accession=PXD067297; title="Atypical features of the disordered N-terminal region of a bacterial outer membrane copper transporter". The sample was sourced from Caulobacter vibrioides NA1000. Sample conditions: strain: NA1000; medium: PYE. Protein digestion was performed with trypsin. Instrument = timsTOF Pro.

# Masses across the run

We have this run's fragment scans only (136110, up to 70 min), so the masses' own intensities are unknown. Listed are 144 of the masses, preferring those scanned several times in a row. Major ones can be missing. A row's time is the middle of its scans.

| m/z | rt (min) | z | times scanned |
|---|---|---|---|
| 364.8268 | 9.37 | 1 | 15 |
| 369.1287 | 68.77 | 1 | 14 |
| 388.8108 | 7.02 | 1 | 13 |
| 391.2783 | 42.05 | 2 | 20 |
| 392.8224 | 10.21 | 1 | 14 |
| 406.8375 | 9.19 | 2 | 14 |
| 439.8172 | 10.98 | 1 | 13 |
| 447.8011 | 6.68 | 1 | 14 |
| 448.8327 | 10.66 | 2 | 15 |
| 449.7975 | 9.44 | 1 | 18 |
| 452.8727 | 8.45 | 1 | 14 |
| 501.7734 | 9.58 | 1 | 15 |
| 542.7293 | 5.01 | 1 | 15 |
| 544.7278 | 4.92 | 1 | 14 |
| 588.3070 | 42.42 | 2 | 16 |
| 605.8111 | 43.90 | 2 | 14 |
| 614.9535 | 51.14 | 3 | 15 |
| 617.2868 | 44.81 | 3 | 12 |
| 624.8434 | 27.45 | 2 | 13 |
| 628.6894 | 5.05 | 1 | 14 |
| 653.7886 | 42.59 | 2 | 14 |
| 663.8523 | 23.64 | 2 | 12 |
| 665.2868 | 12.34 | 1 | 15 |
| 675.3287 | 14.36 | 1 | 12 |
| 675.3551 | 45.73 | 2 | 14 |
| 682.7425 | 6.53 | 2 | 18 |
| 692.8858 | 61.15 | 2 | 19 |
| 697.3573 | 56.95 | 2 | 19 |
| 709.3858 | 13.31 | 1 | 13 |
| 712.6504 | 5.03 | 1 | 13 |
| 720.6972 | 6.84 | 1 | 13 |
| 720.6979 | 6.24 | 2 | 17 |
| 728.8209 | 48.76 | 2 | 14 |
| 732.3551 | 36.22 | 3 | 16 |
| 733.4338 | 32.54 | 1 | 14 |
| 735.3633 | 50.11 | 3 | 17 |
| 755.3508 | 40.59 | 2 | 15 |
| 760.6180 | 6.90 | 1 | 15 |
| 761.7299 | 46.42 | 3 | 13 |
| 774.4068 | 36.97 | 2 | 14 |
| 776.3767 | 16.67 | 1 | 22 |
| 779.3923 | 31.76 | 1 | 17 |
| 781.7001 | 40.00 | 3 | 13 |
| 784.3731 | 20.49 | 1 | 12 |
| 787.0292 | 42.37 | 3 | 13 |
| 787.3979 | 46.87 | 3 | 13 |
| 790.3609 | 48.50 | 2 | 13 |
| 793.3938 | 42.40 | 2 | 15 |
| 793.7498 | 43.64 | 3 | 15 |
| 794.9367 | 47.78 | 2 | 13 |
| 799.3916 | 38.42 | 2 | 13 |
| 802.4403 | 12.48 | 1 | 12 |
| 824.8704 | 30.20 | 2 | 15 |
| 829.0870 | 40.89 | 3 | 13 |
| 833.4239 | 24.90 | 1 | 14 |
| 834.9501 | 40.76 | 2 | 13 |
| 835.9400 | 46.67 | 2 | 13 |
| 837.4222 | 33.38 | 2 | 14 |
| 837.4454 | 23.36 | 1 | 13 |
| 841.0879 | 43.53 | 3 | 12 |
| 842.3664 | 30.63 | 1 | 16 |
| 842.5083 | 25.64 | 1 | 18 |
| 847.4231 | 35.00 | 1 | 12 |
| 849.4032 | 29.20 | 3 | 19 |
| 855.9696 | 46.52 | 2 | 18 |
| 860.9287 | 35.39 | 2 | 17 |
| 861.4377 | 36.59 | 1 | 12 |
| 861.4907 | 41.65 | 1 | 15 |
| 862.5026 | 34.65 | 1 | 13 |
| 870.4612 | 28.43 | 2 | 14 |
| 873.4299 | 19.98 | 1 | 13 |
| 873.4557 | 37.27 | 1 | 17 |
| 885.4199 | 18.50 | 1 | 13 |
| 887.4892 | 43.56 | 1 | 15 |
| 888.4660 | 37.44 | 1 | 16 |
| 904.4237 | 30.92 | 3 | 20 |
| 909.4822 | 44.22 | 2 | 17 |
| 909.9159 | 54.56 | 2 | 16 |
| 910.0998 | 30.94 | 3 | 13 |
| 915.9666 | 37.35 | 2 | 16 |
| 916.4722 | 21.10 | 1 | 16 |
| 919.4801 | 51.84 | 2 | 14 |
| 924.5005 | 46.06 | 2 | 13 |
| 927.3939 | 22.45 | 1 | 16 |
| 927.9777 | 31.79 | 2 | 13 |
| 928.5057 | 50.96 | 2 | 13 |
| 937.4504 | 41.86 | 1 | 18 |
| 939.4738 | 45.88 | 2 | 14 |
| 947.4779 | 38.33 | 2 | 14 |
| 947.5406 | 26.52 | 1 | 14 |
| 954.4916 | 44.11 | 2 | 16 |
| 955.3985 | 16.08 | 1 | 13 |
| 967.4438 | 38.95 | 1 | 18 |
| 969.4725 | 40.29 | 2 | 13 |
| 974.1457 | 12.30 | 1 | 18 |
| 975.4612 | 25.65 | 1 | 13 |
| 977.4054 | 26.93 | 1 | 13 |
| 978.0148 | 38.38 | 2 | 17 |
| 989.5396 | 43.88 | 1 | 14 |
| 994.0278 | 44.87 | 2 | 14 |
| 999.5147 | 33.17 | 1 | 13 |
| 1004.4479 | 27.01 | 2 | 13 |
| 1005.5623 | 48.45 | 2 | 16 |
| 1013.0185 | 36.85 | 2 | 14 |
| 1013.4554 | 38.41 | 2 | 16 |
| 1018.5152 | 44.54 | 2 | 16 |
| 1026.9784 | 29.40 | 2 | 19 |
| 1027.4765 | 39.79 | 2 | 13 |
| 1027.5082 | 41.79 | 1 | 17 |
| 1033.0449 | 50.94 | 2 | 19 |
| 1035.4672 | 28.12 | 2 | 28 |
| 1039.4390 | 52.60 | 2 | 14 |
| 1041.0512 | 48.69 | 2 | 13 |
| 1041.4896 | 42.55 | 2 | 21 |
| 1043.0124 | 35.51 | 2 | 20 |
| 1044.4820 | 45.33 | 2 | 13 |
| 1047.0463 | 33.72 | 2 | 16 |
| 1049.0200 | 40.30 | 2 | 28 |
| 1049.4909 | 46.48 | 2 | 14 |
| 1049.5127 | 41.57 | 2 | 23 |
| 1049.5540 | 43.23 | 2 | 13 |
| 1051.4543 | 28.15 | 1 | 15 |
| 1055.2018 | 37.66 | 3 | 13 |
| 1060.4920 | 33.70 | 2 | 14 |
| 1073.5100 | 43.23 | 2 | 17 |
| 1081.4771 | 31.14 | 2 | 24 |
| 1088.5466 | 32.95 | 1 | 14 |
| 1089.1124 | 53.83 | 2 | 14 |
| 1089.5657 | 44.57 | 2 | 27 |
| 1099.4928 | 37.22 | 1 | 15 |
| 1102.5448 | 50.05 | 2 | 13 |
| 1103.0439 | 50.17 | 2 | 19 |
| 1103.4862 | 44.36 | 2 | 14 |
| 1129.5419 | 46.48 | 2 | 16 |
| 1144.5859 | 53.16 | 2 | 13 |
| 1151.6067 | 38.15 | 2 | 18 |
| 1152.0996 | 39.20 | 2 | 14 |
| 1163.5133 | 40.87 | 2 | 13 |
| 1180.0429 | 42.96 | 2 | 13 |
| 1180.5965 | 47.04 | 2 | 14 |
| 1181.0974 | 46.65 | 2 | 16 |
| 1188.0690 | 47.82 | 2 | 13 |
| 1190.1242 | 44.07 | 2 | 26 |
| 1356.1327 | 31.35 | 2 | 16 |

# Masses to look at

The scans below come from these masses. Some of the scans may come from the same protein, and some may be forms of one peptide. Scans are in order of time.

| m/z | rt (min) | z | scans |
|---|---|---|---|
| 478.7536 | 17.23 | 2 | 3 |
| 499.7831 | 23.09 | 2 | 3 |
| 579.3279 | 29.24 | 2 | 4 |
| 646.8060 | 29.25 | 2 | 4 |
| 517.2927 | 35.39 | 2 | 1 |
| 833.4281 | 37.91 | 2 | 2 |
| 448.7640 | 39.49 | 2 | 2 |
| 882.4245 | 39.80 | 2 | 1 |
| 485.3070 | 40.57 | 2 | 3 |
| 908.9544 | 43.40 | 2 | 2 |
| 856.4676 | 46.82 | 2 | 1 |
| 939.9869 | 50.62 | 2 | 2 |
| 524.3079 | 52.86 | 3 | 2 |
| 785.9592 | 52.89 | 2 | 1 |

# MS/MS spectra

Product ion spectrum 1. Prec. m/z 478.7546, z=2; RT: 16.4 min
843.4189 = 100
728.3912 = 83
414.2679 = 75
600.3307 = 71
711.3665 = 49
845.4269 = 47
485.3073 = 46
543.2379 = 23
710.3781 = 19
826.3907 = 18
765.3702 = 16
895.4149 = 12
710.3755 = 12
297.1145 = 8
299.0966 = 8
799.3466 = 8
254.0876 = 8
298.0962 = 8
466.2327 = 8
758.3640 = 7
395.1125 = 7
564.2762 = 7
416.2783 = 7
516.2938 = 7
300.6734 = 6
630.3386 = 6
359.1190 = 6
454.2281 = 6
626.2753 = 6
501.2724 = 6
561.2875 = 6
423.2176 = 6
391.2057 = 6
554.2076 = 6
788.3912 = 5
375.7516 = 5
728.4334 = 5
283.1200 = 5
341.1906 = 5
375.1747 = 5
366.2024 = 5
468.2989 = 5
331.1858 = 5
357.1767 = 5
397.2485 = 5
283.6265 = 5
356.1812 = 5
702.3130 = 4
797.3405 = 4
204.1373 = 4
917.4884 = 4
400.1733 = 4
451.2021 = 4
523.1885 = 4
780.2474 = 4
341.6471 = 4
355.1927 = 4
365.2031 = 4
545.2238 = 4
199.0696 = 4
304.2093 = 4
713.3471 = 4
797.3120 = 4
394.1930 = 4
Identified fragments: [(300.6734, "y6²⁺"), (356.1812, "y7-NH3²⁺"), (357.1767, "b3"), (359.1190, "int. DQD"), (397.2485, "y4-NH3"), (414.2679, "y4"), (485.3073, "y5"), (543.2379, "b5"), (600.3307, "y6"), (710.3781, "y7-H2O"), (711.3665, "y7-NH3"), (728.3912, "y7"), (826.3907, "y8-NH3"), (843.4189, "y8")]
Sequences that fit:
#1 LDQDAPVAK	firm, 99%
From: NAD(P)H dehydrogenase (quinone) (CCNA_00833, B8H1H5)

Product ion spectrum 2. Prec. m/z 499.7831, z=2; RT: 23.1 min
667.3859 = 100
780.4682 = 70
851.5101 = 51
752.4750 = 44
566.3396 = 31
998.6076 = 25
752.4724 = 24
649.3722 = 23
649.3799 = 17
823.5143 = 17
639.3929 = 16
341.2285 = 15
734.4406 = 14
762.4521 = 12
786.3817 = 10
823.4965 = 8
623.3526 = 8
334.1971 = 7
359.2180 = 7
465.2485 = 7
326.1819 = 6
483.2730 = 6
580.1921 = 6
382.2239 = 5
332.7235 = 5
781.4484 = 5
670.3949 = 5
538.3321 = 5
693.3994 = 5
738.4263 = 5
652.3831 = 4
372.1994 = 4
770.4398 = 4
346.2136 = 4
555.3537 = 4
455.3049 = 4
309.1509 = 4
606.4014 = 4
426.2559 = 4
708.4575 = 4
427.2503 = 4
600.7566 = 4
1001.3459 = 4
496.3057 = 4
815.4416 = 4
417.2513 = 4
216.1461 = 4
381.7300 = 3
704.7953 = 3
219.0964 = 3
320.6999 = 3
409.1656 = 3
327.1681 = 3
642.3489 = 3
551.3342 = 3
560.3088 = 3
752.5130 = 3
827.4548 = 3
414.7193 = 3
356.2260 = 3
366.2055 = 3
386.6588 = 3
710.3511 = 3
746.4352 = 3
Identified fragments: [(219.0964, "y2"), (334.1971, "b6²⁺"), (341.2285, "b3"), (381.7300, "b7-H2O²⁺"), (382.2239, "b7-NH3²⁺"), (417.2513, "b8-H2O²⁺"), (426.2559, "b8²⁺"), (566.3396, "b5"), (639.3929, "a6"), (649.3799, "b6-H2O"), (667.3859, "b6"), (752.4750, "a7"), (762.4521, "b7-H2O"), (780.4682, "b7"), (823.5143, "a8"), (851.5101, "b8")]
Sequences that fit:
#1 ALRPQTLAE	good, 95%
From: Holliday junction branch migration complex subunit RuvB (ruvB, B8H454)

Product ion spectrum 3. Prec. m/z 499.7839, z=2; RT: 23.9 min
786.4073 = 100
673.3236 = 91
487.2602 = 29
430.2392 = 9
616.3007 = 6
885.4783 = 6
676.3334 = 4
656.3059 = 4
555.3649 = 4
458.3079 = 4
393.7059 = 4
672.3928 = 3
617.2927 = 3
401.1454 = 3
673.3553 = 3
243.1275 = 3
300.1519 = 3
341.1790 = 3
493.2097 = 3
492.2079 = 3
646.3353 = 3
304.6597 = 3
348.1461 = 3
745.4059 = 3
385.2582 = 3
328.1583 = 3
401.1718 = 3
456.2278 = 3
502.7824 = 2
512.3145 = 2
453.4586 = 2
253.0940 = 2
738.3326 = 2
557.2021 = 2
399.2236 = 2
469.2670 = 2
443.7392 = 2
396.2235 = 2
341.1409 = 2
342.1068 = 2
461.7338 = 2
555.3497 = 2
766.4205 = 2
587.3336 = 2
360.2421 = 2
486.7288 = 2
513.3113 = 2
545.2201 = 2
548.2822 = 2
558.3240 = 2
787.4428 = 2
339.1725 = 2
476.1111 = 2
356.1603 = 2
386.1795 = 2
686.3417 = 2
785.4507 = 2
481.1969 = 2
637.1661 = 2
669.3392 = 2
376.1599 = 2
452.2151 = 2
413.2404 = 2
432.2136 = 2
Identified fragments: [(300.1519, "int. IGE"), (328.1583, "y7-H2O²⁺"), (393.7059, "y8²⁺"), (399.2236, "int. VIGE"), (430.2392, "y4"), (487.2602, "y5"), (616.3007, "y6"), (673.3236, "y7"), (786.4073, "y8"), (885.4783, "y9")]
Sequences that fit:
#1 LVIGEGPSAR	firm, 99%
From: Holliday junction branch migration complex subunit RuvB (ruvB, B8H454)

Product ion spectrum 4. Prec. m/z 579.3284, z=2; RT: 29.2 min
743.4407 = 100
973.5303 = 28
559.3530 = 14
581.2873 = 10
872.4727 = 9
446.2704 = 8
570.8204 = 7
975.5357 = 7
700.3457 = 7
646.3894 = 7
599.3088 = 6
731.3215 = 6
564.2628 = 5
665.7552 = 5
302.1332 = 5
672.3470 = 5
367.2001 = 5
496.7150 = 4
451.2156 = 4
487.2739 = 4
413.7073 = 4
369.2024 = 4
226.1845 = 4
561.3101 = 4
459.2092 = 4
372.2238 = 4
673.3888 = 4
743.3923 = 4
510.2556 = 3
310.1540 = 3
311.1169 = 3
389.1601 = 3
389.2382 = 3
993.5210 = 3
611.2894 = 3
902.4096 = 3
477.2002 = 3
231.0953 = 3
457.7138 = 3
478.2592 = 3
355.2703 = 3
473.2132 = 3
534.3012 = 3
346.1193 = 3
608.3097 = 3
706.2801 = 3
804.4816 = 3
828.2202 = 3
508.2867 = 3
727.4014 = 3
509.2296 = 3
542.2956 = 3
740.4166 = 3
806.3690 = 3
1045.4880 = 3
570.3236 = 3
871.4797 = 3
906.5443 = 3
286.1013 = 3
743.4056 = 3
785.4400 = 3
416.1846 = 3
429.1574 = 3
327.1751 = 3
Identified fragments: [(231.0953, "int. TE"), (372.2238, "y7²⁺"), (446.2704, "y4"), (478.2592, "y9-H2O²⁺"), (487.2739, "y9²⁺"), (559.3530, "y5"), (570.3236, "p-H2O²⁺"), (570.8204, "p-NH3²⁺"), (581.2873, "b6-H2O"), (599.3088, "b6"), (646.3894, "y6"), (743.4407, "y7"), (872.4727, "y8"), (973.5303, "y9")]
Sequences that fit:
#1 ALTEPSLATVR	firm, 99%
From: Aldo-keto reductase family protein (CCNA_02590, A0A0H3C9H2)

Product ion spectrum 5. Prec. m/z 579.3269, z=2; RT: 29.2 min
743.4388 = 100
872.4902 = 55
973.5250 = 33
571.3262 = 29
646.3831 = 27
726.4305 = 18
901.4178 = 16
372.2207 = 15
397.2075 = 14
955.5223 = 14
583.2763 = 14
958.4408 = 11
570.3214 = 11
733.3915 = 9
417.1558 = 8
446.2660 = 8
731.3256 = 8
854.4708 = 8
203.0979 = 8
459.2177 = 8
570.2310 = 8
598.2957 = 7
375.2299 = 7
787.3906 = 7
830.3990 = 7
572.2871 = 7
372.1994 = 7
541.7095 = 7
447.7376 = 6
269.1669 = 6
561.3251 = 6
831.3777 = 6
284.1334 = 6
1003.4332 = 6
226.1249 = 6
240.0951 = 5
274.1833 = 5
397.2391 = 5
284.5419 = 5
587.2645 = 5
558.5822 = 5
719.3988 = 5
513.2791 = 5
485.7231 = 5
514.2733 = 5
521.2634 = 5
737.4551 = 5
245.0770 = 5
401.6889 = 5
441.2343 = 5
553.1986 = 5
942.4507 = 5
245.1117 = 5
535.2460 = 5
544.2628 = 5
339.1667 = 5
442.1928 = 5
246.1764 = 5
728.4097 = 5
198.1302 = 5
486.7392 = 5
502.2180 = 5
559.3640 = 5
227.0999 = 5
Same precursor as scan 4 and at about the same time. Recurring here: scan 4's y4, y5, y6, y7, y7²⁺, y8 and y9.
Identified fragments: [(227.0999, "int. EP"), (274.1833, "y2"), (372.2207, "y7²⁺"), (375.2299, "y3"), (397.2075, "b4-H2O"), (441.2343, "int. LTEP"), (446.2660, "y4"), (559.3640, "y5"), (570.3214, "p-H2O²⁺"), (646.3831, "y6"), (743.4388, "y7"), (854.4708, "y8-H2O"), (872.4902, "y8"), (955.5223, "y9-H2O"), (973.5250, "y9")]
Sequences that fit:
#1 ALTEPSLATVR	firm, 99%
From: Aldo-keto reductase family protein (CCNA_02590, A0A0H3C9H2)

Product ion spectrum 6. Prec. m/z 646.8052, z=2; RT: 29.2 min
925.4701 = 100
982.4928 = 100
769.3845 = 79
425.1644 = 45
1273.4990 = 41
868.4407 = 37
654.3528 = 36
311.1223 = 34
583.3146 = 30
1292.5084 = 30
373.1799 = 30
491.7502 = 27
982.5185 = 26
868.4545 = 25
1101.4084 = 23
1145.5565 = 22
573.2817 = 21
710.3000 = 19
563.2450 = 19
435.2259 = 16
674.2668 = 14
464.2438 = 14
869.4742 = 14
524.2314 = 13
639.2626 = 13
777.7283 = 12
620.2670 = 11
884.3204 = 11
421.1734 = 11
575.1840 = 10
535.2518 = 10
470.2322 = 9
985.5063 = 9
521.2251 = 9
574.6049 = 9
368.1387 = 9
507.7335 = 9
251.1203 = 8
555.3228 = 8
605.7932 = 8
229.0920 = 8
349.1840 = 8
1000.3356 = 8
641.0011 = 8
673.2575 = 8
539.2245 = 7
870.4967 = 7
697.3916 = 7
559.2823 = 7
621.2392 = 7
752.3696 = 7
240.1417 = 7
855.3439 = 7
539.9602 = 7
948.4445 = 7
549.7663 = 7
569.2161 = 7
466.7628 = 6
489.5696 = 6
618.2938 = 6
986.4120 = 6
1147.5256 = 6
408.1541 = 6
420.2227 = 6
Identified fragments: [(240.1417, "b2-H2O"), (311.1223, "y2"), (368.1387, "y3"), (373.1799, "b3"), (425.1644, "y4"), (470.2322, "b4"), (491.7502, "b10²⁺"), (524.2314, "y5"), (555.3228, "a5"), (573.2817, "b11²⁺"), (583.3146, "b5"), (621.2392, "y6-H2O"), (639.2626, "y6"), (654.3528, "b6"), (710.3000, "y7"), (752.3696, "b7-NH3"), (769.3845, "b7"), (868.4545, "b8"), (925.4701, "b9"), (982.4928, "b10"), (1145.5565, "b11")]
Sequences that fit:
#1 RTDPLADVGGYE	firm, 99%
From: Aldo-keto reductase family protein (CCNA_02590, A0A0H3C9H2)

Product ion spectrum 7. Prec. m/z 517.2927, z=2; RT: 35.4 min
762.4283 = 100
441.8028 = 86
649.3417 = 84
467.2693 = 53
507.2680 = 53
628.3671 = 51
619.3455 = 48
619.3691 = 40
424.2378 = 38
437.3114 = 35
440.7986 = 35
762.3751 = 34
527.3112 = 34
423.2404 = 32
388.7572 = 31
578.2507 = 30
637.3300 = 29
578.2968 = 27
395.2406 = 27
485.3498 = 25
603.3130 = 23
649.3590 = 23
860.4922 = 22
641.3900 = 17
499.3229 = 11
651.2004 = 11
Identified fragments: [(499.3229, "a6"), (507.2680, "y4"), (527.3112, "b6"), (578.2968, "y5"), (649.3417, "y6"), (762.4283, "y7"), (860.4922, "b9-H2O")]
Sequences that fit:
#1 TGILAALTHH	fair, 80%
From: Protein tyrosine phosphatase (CCNA_03050, A0A0H3CC46), if the peptide is right

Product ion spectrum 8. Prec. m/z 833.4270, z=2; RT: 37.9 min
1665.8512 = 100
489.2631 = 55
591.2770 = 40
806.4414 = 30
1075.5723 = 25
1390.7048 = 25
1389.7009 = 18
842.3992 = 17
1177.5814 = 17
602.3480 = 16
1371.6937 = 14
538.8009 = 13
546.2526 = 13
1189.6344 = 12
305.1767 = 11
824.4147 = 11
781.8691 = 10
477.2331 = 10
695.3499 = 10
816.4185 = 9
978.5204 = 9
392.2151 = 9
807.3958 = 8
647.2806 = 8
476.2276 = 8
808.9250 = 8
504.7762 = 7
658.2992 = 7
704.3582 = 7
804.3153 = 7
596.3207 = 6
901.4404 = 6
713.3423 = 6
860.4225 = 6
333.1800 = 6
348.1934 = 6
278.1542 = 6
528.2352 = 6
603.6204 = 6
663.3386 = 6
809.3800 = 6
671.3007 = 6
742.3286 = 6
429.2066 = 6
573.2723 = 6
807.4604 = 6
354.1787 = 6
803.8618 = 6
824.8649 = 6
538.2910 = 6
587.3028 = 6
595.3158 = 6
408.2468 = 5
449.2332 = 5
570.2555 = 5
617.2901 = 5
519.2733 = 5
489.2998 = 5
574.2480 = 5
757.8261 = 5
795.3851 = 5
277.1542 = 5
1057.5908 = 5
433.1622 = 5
Identified fragments: [(277.1542, "b2"), (305.1767, "y3"), (348.1934, "b3"), (392.2151, "y4"), (477.2331, "b4"), (489.2631, "y5"), (538.2910, "y11²⁺"), (573.2723, "b5-H2O"), (574.2480, "b5-NH3"), (591.2770, "b5"), (595.3158, "y12²⁺"), (602.3480, "y6"), (671.3007, "b6-NH3"), (695.3499, "y14²⁺"), (742.3286, "b7-NH3"), (806.4414, "y8"), (824.4147, "p-H2O²⁺"), (842.3992, "b8-H2O"), (860.4225, "b8"), (978.5204, "y10"), (1075.5723, "y11"), (1177.5814, "b11"), (1189.6344, "y12"), (1371.6937, "y14-H2O"), (1389.7009, "y14"), (1390.7048, "y14 iso1"), (1665.8512, "p")]
Sequences that fit:
#1 LYAENPATGFLPSTGK	firm, 99%
From: Methylcrotonyl-CoA carboxylase biotin-containing subunit (CCNA_02250, A0A0H3C9X8)

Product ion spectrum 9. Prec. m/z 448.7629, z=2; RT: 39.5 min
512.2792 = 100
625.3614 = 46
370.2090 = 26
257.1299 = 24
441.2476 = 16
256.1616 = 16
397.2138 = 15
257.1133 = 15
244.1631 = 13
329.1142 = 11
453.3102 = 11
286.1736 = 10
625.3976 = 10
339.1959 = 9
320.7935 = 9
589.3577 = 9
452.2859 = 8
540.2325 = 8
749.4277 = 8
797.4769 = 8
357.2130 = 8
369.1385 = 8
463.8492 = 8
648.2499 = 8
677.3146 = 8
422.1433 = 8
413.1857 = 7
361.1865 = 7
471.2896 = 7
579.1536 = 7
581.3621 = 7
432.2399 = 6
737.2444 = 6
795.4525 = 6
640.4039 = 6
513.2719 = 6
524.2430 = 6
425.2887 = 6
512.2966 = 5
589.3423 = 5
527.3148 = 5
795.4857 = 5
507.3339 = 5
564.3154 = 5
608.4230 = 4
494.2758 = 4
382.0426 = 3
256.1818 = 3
Identified fragments: [(244.1631, "a3"), (357.2130, "int. AALT"), (370.2090, "y3"), (441.2476, "y4"), (494.2758, "y5-H2O"), (512.2792, "y5"), (527.3148, "b6"), (625.3614, "y6"), (640.4039, "b7"), (795.4857, "y8")]
Sequences that fit:
#1 TGILAALTH	firm, 99%
From: Protein tyrosine phosphatase (CCNA_03050, A0A0H3CC46)

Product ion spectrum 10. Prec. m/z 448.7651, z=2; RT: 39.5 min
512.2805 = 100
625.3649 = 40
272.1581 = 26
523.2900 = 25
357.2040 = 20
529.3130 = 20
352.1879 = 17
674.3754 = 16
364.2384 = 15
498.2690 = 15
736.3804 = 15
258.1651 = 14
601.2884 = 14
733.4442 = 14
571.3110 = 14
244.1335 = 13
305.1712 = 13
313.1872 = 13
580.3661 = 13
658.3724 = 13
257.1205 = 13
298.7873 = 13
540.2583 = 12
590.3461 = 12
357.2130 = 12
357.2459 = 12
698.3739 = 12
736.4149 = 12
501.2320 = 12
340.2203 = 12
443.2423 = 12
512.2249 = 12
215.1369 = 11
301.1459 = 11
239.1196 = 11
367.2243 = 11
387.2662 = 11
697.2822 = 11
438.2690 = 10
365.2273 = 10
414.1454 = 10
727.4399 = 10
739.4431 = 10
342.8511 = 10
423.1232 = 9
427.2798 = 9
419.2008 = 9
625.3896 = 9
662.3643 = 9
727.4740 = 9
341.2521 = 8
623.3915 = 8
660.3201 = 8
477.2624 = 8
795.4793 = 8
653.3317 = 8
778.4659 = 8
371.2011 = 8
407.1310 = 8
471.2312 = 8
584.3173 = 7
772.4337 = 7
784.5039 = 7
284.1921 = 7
Same precursor as scan 9 and at about the same time. Recurring here: scan 9's y5, y6 and y8.
Identified fragments: [(257.1205, "y2"), (272.1581, "b3"), (313.1872, "y6²⁺"), (357.2130, "int. AALT"), (438.2690, "b5-H2O"), (512.2805, "y5"), (625.3649, "y6"), (795.4793, "y8")]
Sequences that fit:
#1 TGILAALTH	good, 90%
From: Protein tyrosine phosphatase (CCNA_03050, A0A0H3CC46)

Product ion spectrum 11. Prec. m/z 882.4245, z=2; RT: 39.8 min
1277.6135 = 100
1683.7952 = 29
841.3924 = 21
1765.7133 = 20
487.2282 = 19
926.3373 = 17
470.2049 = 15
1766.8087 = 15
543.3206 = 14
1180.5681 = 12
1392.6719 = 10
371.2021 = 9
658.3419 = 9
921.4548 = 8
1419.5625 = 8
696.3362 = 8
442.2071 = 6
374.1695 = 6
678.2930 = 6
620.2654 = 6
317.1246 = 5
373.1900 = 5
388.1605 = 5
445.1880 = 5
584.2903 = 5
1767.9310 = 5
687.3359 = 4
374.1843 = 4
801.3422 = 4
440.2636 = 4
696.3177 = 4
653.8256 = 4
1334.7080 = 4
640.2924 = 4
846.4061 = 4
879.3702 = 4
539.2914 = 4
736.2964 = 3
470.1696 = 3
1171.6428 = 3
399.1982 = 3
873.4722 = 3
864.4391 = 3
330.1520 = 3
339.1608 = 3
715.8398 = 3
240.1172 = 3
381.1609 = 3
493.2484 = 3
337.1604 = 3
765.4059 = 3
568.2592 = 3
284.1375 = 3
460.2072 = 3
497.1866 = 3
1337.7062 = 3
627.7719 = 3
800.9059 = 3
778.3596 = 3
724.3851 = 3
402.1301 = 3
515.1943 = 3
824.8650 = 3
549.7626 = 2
Identified fragments: [(284.1375, "b3-H2O"), (317.1246, "int. MAN"), (373.1900, "b4"), (470.2049, "b5-NH3"), (487.2282, "b5"), (543.3206, "y5"), (584.2903, "b6"), (658.3419, "y6"), (687.3359, "y12-H2O²⁺"), (696.3362, "y12²⁺"), (1180.5681, "y10"), (1277.6135, "y11")]
Sequences that fit:
#1 AVMANPPYFDDPSALR	good, 85%
From: Methyltransferase (CCNA_02199, A0A0H3C9T1)

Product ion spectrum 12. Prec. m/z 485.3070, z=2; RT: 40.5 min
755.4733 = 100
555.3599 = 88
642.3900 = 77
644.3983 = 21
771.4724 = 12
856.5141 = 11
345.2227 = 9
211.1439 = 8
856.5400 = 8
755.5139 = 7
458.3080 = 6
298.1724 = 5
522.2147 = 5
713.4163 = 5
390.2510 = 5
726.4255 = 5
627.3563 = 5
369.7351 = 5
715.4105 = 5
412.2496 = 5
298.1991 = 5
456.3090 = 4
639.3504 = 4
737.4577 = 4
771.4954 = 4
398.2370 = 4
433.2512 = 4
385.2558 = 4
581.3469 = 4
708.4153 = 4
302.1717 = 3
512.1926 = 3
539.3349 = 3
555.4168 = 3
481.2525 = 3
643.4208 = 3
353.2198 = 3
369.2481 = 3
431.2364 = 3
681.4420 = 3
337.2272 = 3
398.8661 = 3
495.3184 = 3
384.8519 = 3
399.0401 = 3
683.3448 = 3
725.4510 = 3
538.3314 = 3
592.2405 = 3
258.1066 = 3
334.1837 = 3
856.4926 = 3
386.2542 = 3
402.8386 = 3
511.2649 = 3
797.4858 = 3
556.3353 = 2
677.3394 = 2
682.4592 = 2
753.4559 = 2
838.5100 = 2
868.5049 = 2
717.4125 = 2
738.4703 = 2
Identified fragments: [(211.1439, "int. PL"), (298.1724, "int. LSP"), (302.1717, "int. TLS"), (345.2227, "y3"), (458.3080, "y4"), (538.3314, "y5-NH3"), (555.3599, "y5"), (642.3900, "y6"), (737.4577, "y7-H2O"), (738.4703, "b7"), (755.4733, "y7"), (838.5100, "y8-H2O"), (856.5141, "y8")]
Sequences that fit:
#1 LTLSPLIGR	firm, 99%
From: Putative membrane protein insertion efficiency factor (CCNA_00495, B8GZS6)

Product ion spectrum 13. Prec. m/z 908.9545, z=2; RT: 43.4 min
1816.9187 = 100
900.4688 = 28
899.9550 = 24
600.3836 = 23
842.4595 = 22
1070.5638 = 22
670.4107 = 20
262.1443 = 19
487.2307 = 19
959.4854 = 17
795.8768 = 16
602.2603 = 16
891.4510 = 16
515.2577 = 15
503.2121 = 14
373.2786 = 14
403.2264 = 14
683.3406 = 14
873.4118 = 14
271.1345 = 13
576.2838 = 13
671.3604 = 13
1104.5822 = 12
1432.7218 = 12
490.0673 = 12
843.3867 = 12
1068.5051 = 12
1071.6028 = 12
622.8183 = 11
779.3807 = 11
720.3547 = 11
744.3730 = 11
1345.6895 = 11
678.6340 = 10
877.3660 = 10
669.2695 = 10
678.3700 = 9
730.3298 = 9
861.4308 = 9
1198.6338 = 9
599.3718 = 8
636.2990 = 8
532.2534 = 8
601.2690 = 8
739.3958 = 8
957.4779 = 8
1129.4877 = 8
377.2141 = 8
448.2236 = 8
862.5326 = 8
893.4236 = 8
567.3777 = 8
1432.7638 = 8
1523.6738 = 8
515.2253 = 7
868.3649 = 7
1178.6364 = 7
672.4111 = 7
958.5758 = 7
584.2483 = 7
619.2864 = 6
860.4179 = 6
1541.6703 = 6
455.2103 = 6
Identified fragments: [(271.1345, "b3"), (373.2786, "y3"), (599.3718, "y5"), (601.2690, "b6-H2O"), (602.2603, "b6-NH3"), (619.2864, "b6"), (670.4107, "y6"), (842.4595, "y8"), (843.3867, "b8-NH3"), (860.4179, "b8"), (899.9550, "p-H2O²⁺"), (957.4779, "y9"), (1070.5638, "y10"), (1129.4877, "b11-H2O"), (1198.6338, "y11"), (1345.6895, "y12"), (1432.7218, "y13")]
Sequences that fit:
#1 NGVNSFQIDGDAPELLK	firm, 99%
From: Aldo-keto reductase family protein (CCNA_02590, A0A0H3C9H2)

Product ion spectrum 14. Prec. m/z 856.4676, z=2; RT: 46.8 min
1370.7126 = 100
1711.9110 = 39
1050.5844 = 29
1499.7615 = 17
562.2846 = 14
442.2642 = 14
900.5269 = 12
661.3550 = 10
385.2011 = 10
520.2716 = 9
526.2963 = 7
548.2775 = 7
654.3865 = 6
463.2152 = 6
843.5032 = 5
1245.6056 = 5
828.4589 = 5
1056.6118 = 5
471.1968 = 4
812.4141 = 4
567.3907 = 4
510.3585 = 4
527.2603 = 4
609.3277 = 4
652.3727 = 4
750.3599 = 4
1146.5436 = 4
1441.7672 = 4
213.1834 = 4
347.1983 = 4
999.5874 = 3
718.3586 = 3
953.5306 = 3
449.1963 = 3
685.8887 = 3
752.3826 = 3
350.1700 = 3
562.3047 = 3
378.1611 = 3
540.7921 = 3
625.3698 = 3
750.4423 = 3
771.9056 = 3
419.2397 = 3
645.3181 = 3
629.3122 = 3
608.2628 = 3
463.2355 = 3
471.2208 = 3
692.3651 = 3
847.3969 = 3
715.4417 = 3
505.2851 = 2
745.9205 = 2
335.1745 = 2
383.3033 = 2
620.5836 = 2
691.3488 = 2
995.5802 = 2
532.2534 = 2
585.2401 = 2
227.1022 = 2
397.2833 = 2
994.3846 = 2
Identified fragments: [(347.1983, "y3"), (471.1968, "int. PGC[Carbamidomethyl]GV"), (715.4417, "y7"), (843.5032, "y9"), (900.5269, "y10"), (999.5874, "y11"), (1056.6118, "y12"), (1370.7126, "y15"), (1499.7615, "y16"), (1711.9110, "p")]
Sequences that fit:
#1 VLEPGC[Carbamidomethyl]GVGGALLAAATR	good, 90%
From: Methyltransferase (CCNA_02199, A0A0H3C9T1)

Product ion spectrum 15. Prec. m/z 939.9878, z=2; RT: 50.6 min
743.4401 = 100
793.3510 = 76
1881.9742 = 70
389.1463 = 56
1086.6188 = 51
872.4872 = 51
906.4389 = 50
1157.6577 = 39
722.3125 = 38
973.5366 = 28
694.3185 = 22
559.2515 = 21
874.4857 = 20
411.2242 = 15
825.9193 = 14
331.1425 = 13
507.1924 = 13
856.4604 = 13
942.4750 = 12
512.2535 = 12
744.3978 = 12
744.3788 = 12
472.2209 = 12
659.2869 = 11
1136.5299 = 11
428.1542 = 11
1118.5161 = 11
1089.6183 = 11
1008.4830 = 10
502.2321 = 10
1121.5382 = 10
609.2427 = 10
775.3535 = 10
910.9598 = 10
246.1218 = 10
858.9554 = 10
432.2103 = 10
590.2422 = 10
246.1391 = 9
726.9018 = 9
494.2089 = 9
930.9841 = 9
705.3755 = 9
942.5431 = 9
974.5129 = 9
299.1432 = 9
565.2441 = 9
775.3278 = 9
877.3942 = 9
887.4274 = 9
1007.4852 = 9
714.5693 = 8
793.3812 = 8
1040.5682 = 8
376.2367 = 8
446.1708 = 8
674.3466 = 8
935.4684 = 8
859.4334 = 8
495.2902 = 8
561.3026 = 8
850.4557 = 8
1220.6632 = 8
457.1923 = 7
Relative to scan 4, the neutral mass is about 721.32 Da heavier. Recurring here: that scan's y7, y8 and y9.
Identified fragments: [(331.1425, "int. C[Carbamidomethyl]LG"), (389.1463, "b3"), (494.2089, "int. C[Carbamidomethyl]LGY"), (502.2321, "b4"), (559.2515, "b5"), (694.3185, "a6"), (722.3125, "b6"), (743.4401, "y7"), (775.3535, "b7-H2O"), (793.3510, "b7"), (825.9193, "y15²⁺"), (872.4872, "y8"), (906.4389, "b8"), (930.9841, "p-H2O²⁺"), (973.5366, "y9"), (1007.4852, "b9"), (1008.4830, "b9 iso1"), (1086.6188, "y10"), (1118.5161, "b10-H2O"), (1136.5299, "b10"), (1157.6577, "y11")]
Sequences that fit:
#1 DIC[Carbamidomethyl]LGYALTEPSLATVR	firm, 99%
From: Aldo-keto reductase family protein (CCNA_02590, A0A0H3C9H2)

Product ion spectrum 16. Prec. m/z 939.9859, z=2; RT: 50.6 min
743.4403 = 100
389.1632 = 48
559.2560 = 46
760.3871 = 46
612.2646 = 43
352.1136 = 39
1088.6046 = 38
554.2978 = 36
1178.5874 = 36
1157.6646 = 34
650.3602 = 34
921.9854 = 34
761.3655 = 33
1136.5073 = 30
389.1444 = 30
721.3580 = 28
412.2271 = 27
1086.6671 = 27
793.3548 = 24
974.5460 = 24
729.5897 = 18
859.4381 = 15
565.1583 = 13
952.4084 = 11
Identified fragments: [(389.1444, "b3"), (559.2560, "b5"), (743.4403, "y7"), (793.3548, "b7"), (1136.5073, "b10"), (1157.6646, "y11")]
Sequences that fit:
#1 DIC[Carbamidomethyl]LGYALTEPSLATVR	tentative, 50%
From: Aldo-keto reductase family protein (CCNA_02590, A0A0H3C9H2), if the peptide is right

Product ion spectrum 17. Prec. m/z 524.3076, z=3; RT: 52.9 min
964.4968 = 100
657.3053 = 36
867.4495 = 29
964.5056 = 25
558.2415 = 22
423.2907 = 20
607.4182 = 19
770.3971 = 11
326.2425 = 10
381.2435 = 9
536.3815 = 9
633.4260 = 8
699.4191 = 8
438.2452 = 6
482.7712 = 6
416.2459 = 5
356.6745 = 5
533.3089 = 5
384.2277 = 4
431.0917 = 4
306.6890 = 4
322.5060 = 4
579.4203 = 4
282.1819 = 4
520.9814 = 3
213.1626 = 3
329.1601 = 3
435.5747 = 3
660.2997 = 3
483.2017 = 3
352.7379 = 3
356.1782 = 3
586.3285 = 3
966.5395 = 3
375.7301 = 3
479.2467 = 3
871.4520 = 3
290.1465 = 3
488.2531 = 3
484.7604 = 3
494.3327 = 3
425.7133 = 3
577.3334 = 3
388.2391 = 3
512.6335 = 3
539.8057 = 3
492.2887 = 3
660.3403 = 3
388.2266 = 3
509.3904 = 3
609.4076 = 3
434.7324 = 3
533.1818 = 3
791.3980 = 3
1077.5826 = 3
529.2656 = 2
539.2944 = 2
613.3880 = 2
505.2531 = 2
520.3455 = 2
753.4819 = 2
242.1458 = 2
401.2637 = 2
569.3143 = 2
Identified fragments: [(282.1819, "b3"), (290.1465, "y2"), (326.2425, "int. LVL"), (329.1601, "y5²⁺"), (381.2435, "b4"), (425.7133, "y7-NH3²⁺"), (483.2017, "int. VMHD"), (494.3327, "b5"), (536.3815, "int. PLVLL"), (539.2944, "y9²⁺"), (558.2415, "y4"), (579.4203, "a6"), (607.4182, "b6"), (657.3053, "y5"), (770.3971, "y6"), (867.4495, "y7"), (964.5056, "y8"), (1077.5826, "y9")]
Sequences that fit:
#1 APLVLLPPLVMHDR	firm, 99%
From: Methyltransferase (CCNA_02199, A0A0H3C9T1)

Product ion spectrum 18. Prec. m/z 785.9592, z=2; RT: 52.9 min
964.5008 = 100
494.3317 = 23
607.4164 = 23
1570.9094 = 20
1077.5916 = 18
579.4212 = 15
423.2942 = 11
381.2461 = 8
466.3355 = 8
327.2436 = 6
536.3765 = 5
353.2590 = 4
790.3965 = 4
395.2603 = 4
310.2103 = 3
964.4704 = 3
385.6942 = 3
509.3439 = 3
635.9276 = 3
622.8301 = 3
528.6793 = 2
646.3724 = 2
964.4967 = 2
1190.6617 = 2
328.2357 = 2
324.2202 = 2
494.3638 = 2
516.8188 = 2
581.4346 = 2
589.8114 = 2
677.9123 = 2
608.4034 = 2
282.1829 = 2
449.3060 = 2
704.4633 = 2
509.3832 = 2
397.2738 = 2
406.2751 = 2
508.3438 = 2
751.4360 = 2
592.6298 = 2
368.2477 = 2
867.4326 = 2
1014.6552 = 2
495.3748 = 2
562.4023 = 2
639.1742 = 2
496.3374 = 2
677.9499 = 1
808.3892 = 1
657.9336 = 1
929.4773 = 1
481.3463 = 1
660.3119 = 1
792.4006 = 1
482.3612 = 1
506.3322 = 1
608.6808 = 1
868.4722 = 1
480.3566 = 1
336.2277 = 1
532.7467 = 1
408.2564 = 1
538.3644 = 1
Same neutral mass as scan 17, at another charge and at about the same time. The peaks in common include scan 17's b3, b4, b5, b6, y8 and y9.
Identified fragments: [(282.1829, "b3"), (310.2103, "int. PLV"), (381.2461, "b4"), (423.2942, "int. PLVL"), (466.3355, "a5"), (494.3317, "b5"), (536.3765, "int. PLVLL"), (579.4212, "a6"), (607.4164, "b6"), (704.4633, "b7"), (964.5008, "y8"), (1077.5916, "y9"), (1190.6617, "y10"), (1570.9094, "p")]
Sequences that fit:
#1 APLVLLPPLVMHDR	good, 90%
From: Methyltransferase (CCNA_02199, A0A0H3C9T1)

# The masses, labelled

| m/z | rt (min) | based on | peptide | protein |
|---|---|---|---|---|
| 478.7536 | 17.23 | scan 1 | LDQDAPVAK | CCNA_00833 |
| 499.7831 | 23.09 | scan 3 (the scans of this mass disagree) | LVIGEGPSAR | ruvB |
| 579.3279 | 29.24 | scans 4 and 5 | ALTEPSLATVR | Aldo-keto reductase family protein (A0A0H3C9H2) |
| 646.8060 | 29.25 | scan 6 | RTDPLADVGGYE | Aldo-keto reductase family protein (A0A0H3C9H2) |
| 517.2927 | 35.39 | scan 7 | TGILAALTHH (uncertain) | Protein tyrosine phosphatase (A0A0H3CC46), if the peptide is right |
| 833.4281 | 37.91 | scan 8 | LYAENPATGFLPSTGK | Methylcrotonyl-CoA carboxylase biotin-containing subunit (A0A0H3C9X8) |
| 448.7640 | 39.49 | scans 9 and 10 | TGILAALTH | Protein tyrosine phosphatase (A0A0H3CC46) |
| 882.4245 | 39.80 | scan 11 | AVMANPPYFDDPSALR | Methyltransferase (A0A0H3C9T1) |
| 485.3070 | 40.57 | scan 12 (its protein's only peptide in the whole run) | LTLSPLIGR | CCNA_00495 (rests on one peptide) |
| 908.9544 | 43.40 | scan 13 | NGVNSFQIDGDAPELLK | Aldo-keto reductase family protein (A0A0H3C9H2) |
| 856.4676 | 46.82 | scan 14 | VLEPGC[Carbamidomethyl]GVGGALLAAATR | Methyltransferase (A0A0H3C9T1) |
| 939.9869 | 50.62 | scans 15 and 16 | DIC[Carbamidomethyl]LGYALTEPSLATVR | Aldo-keto reductase family protein (A0A0H3C9H2) |
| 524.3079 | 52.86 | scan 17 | APLVLLPPLVMHDR | Methyltransferase (A0A0H3C9T1) |
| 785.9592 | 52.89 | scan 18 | APLVLLPPLVMHDR | Methyltransferase (A0A0H3C9T1) |

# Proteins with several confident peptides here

- Scans 2 and 3: 2 peptides of Holliday junction branch migration complex subunit RuvB (ruvB, B8H454). These scans cover residues 20-28 and 135-144 of its 346 residues.
- Scans 4, 5, 6, 13 and 15: 4 peptides of Aldo-keto reductase family protein (CCNA_02590, A0A0H3C9H2). These scans cover residues 41-57, 212-223 and 235-251 of its 296 residues. Scan 16 may belong here too.
- Scans 11, 14, 17 and 18: 3 peptides of Methyltransferase (CCNA_02199, A0A0H3C9T1). These scans cover residues 46-63, 116-131 and 213-226 of its 247 residues.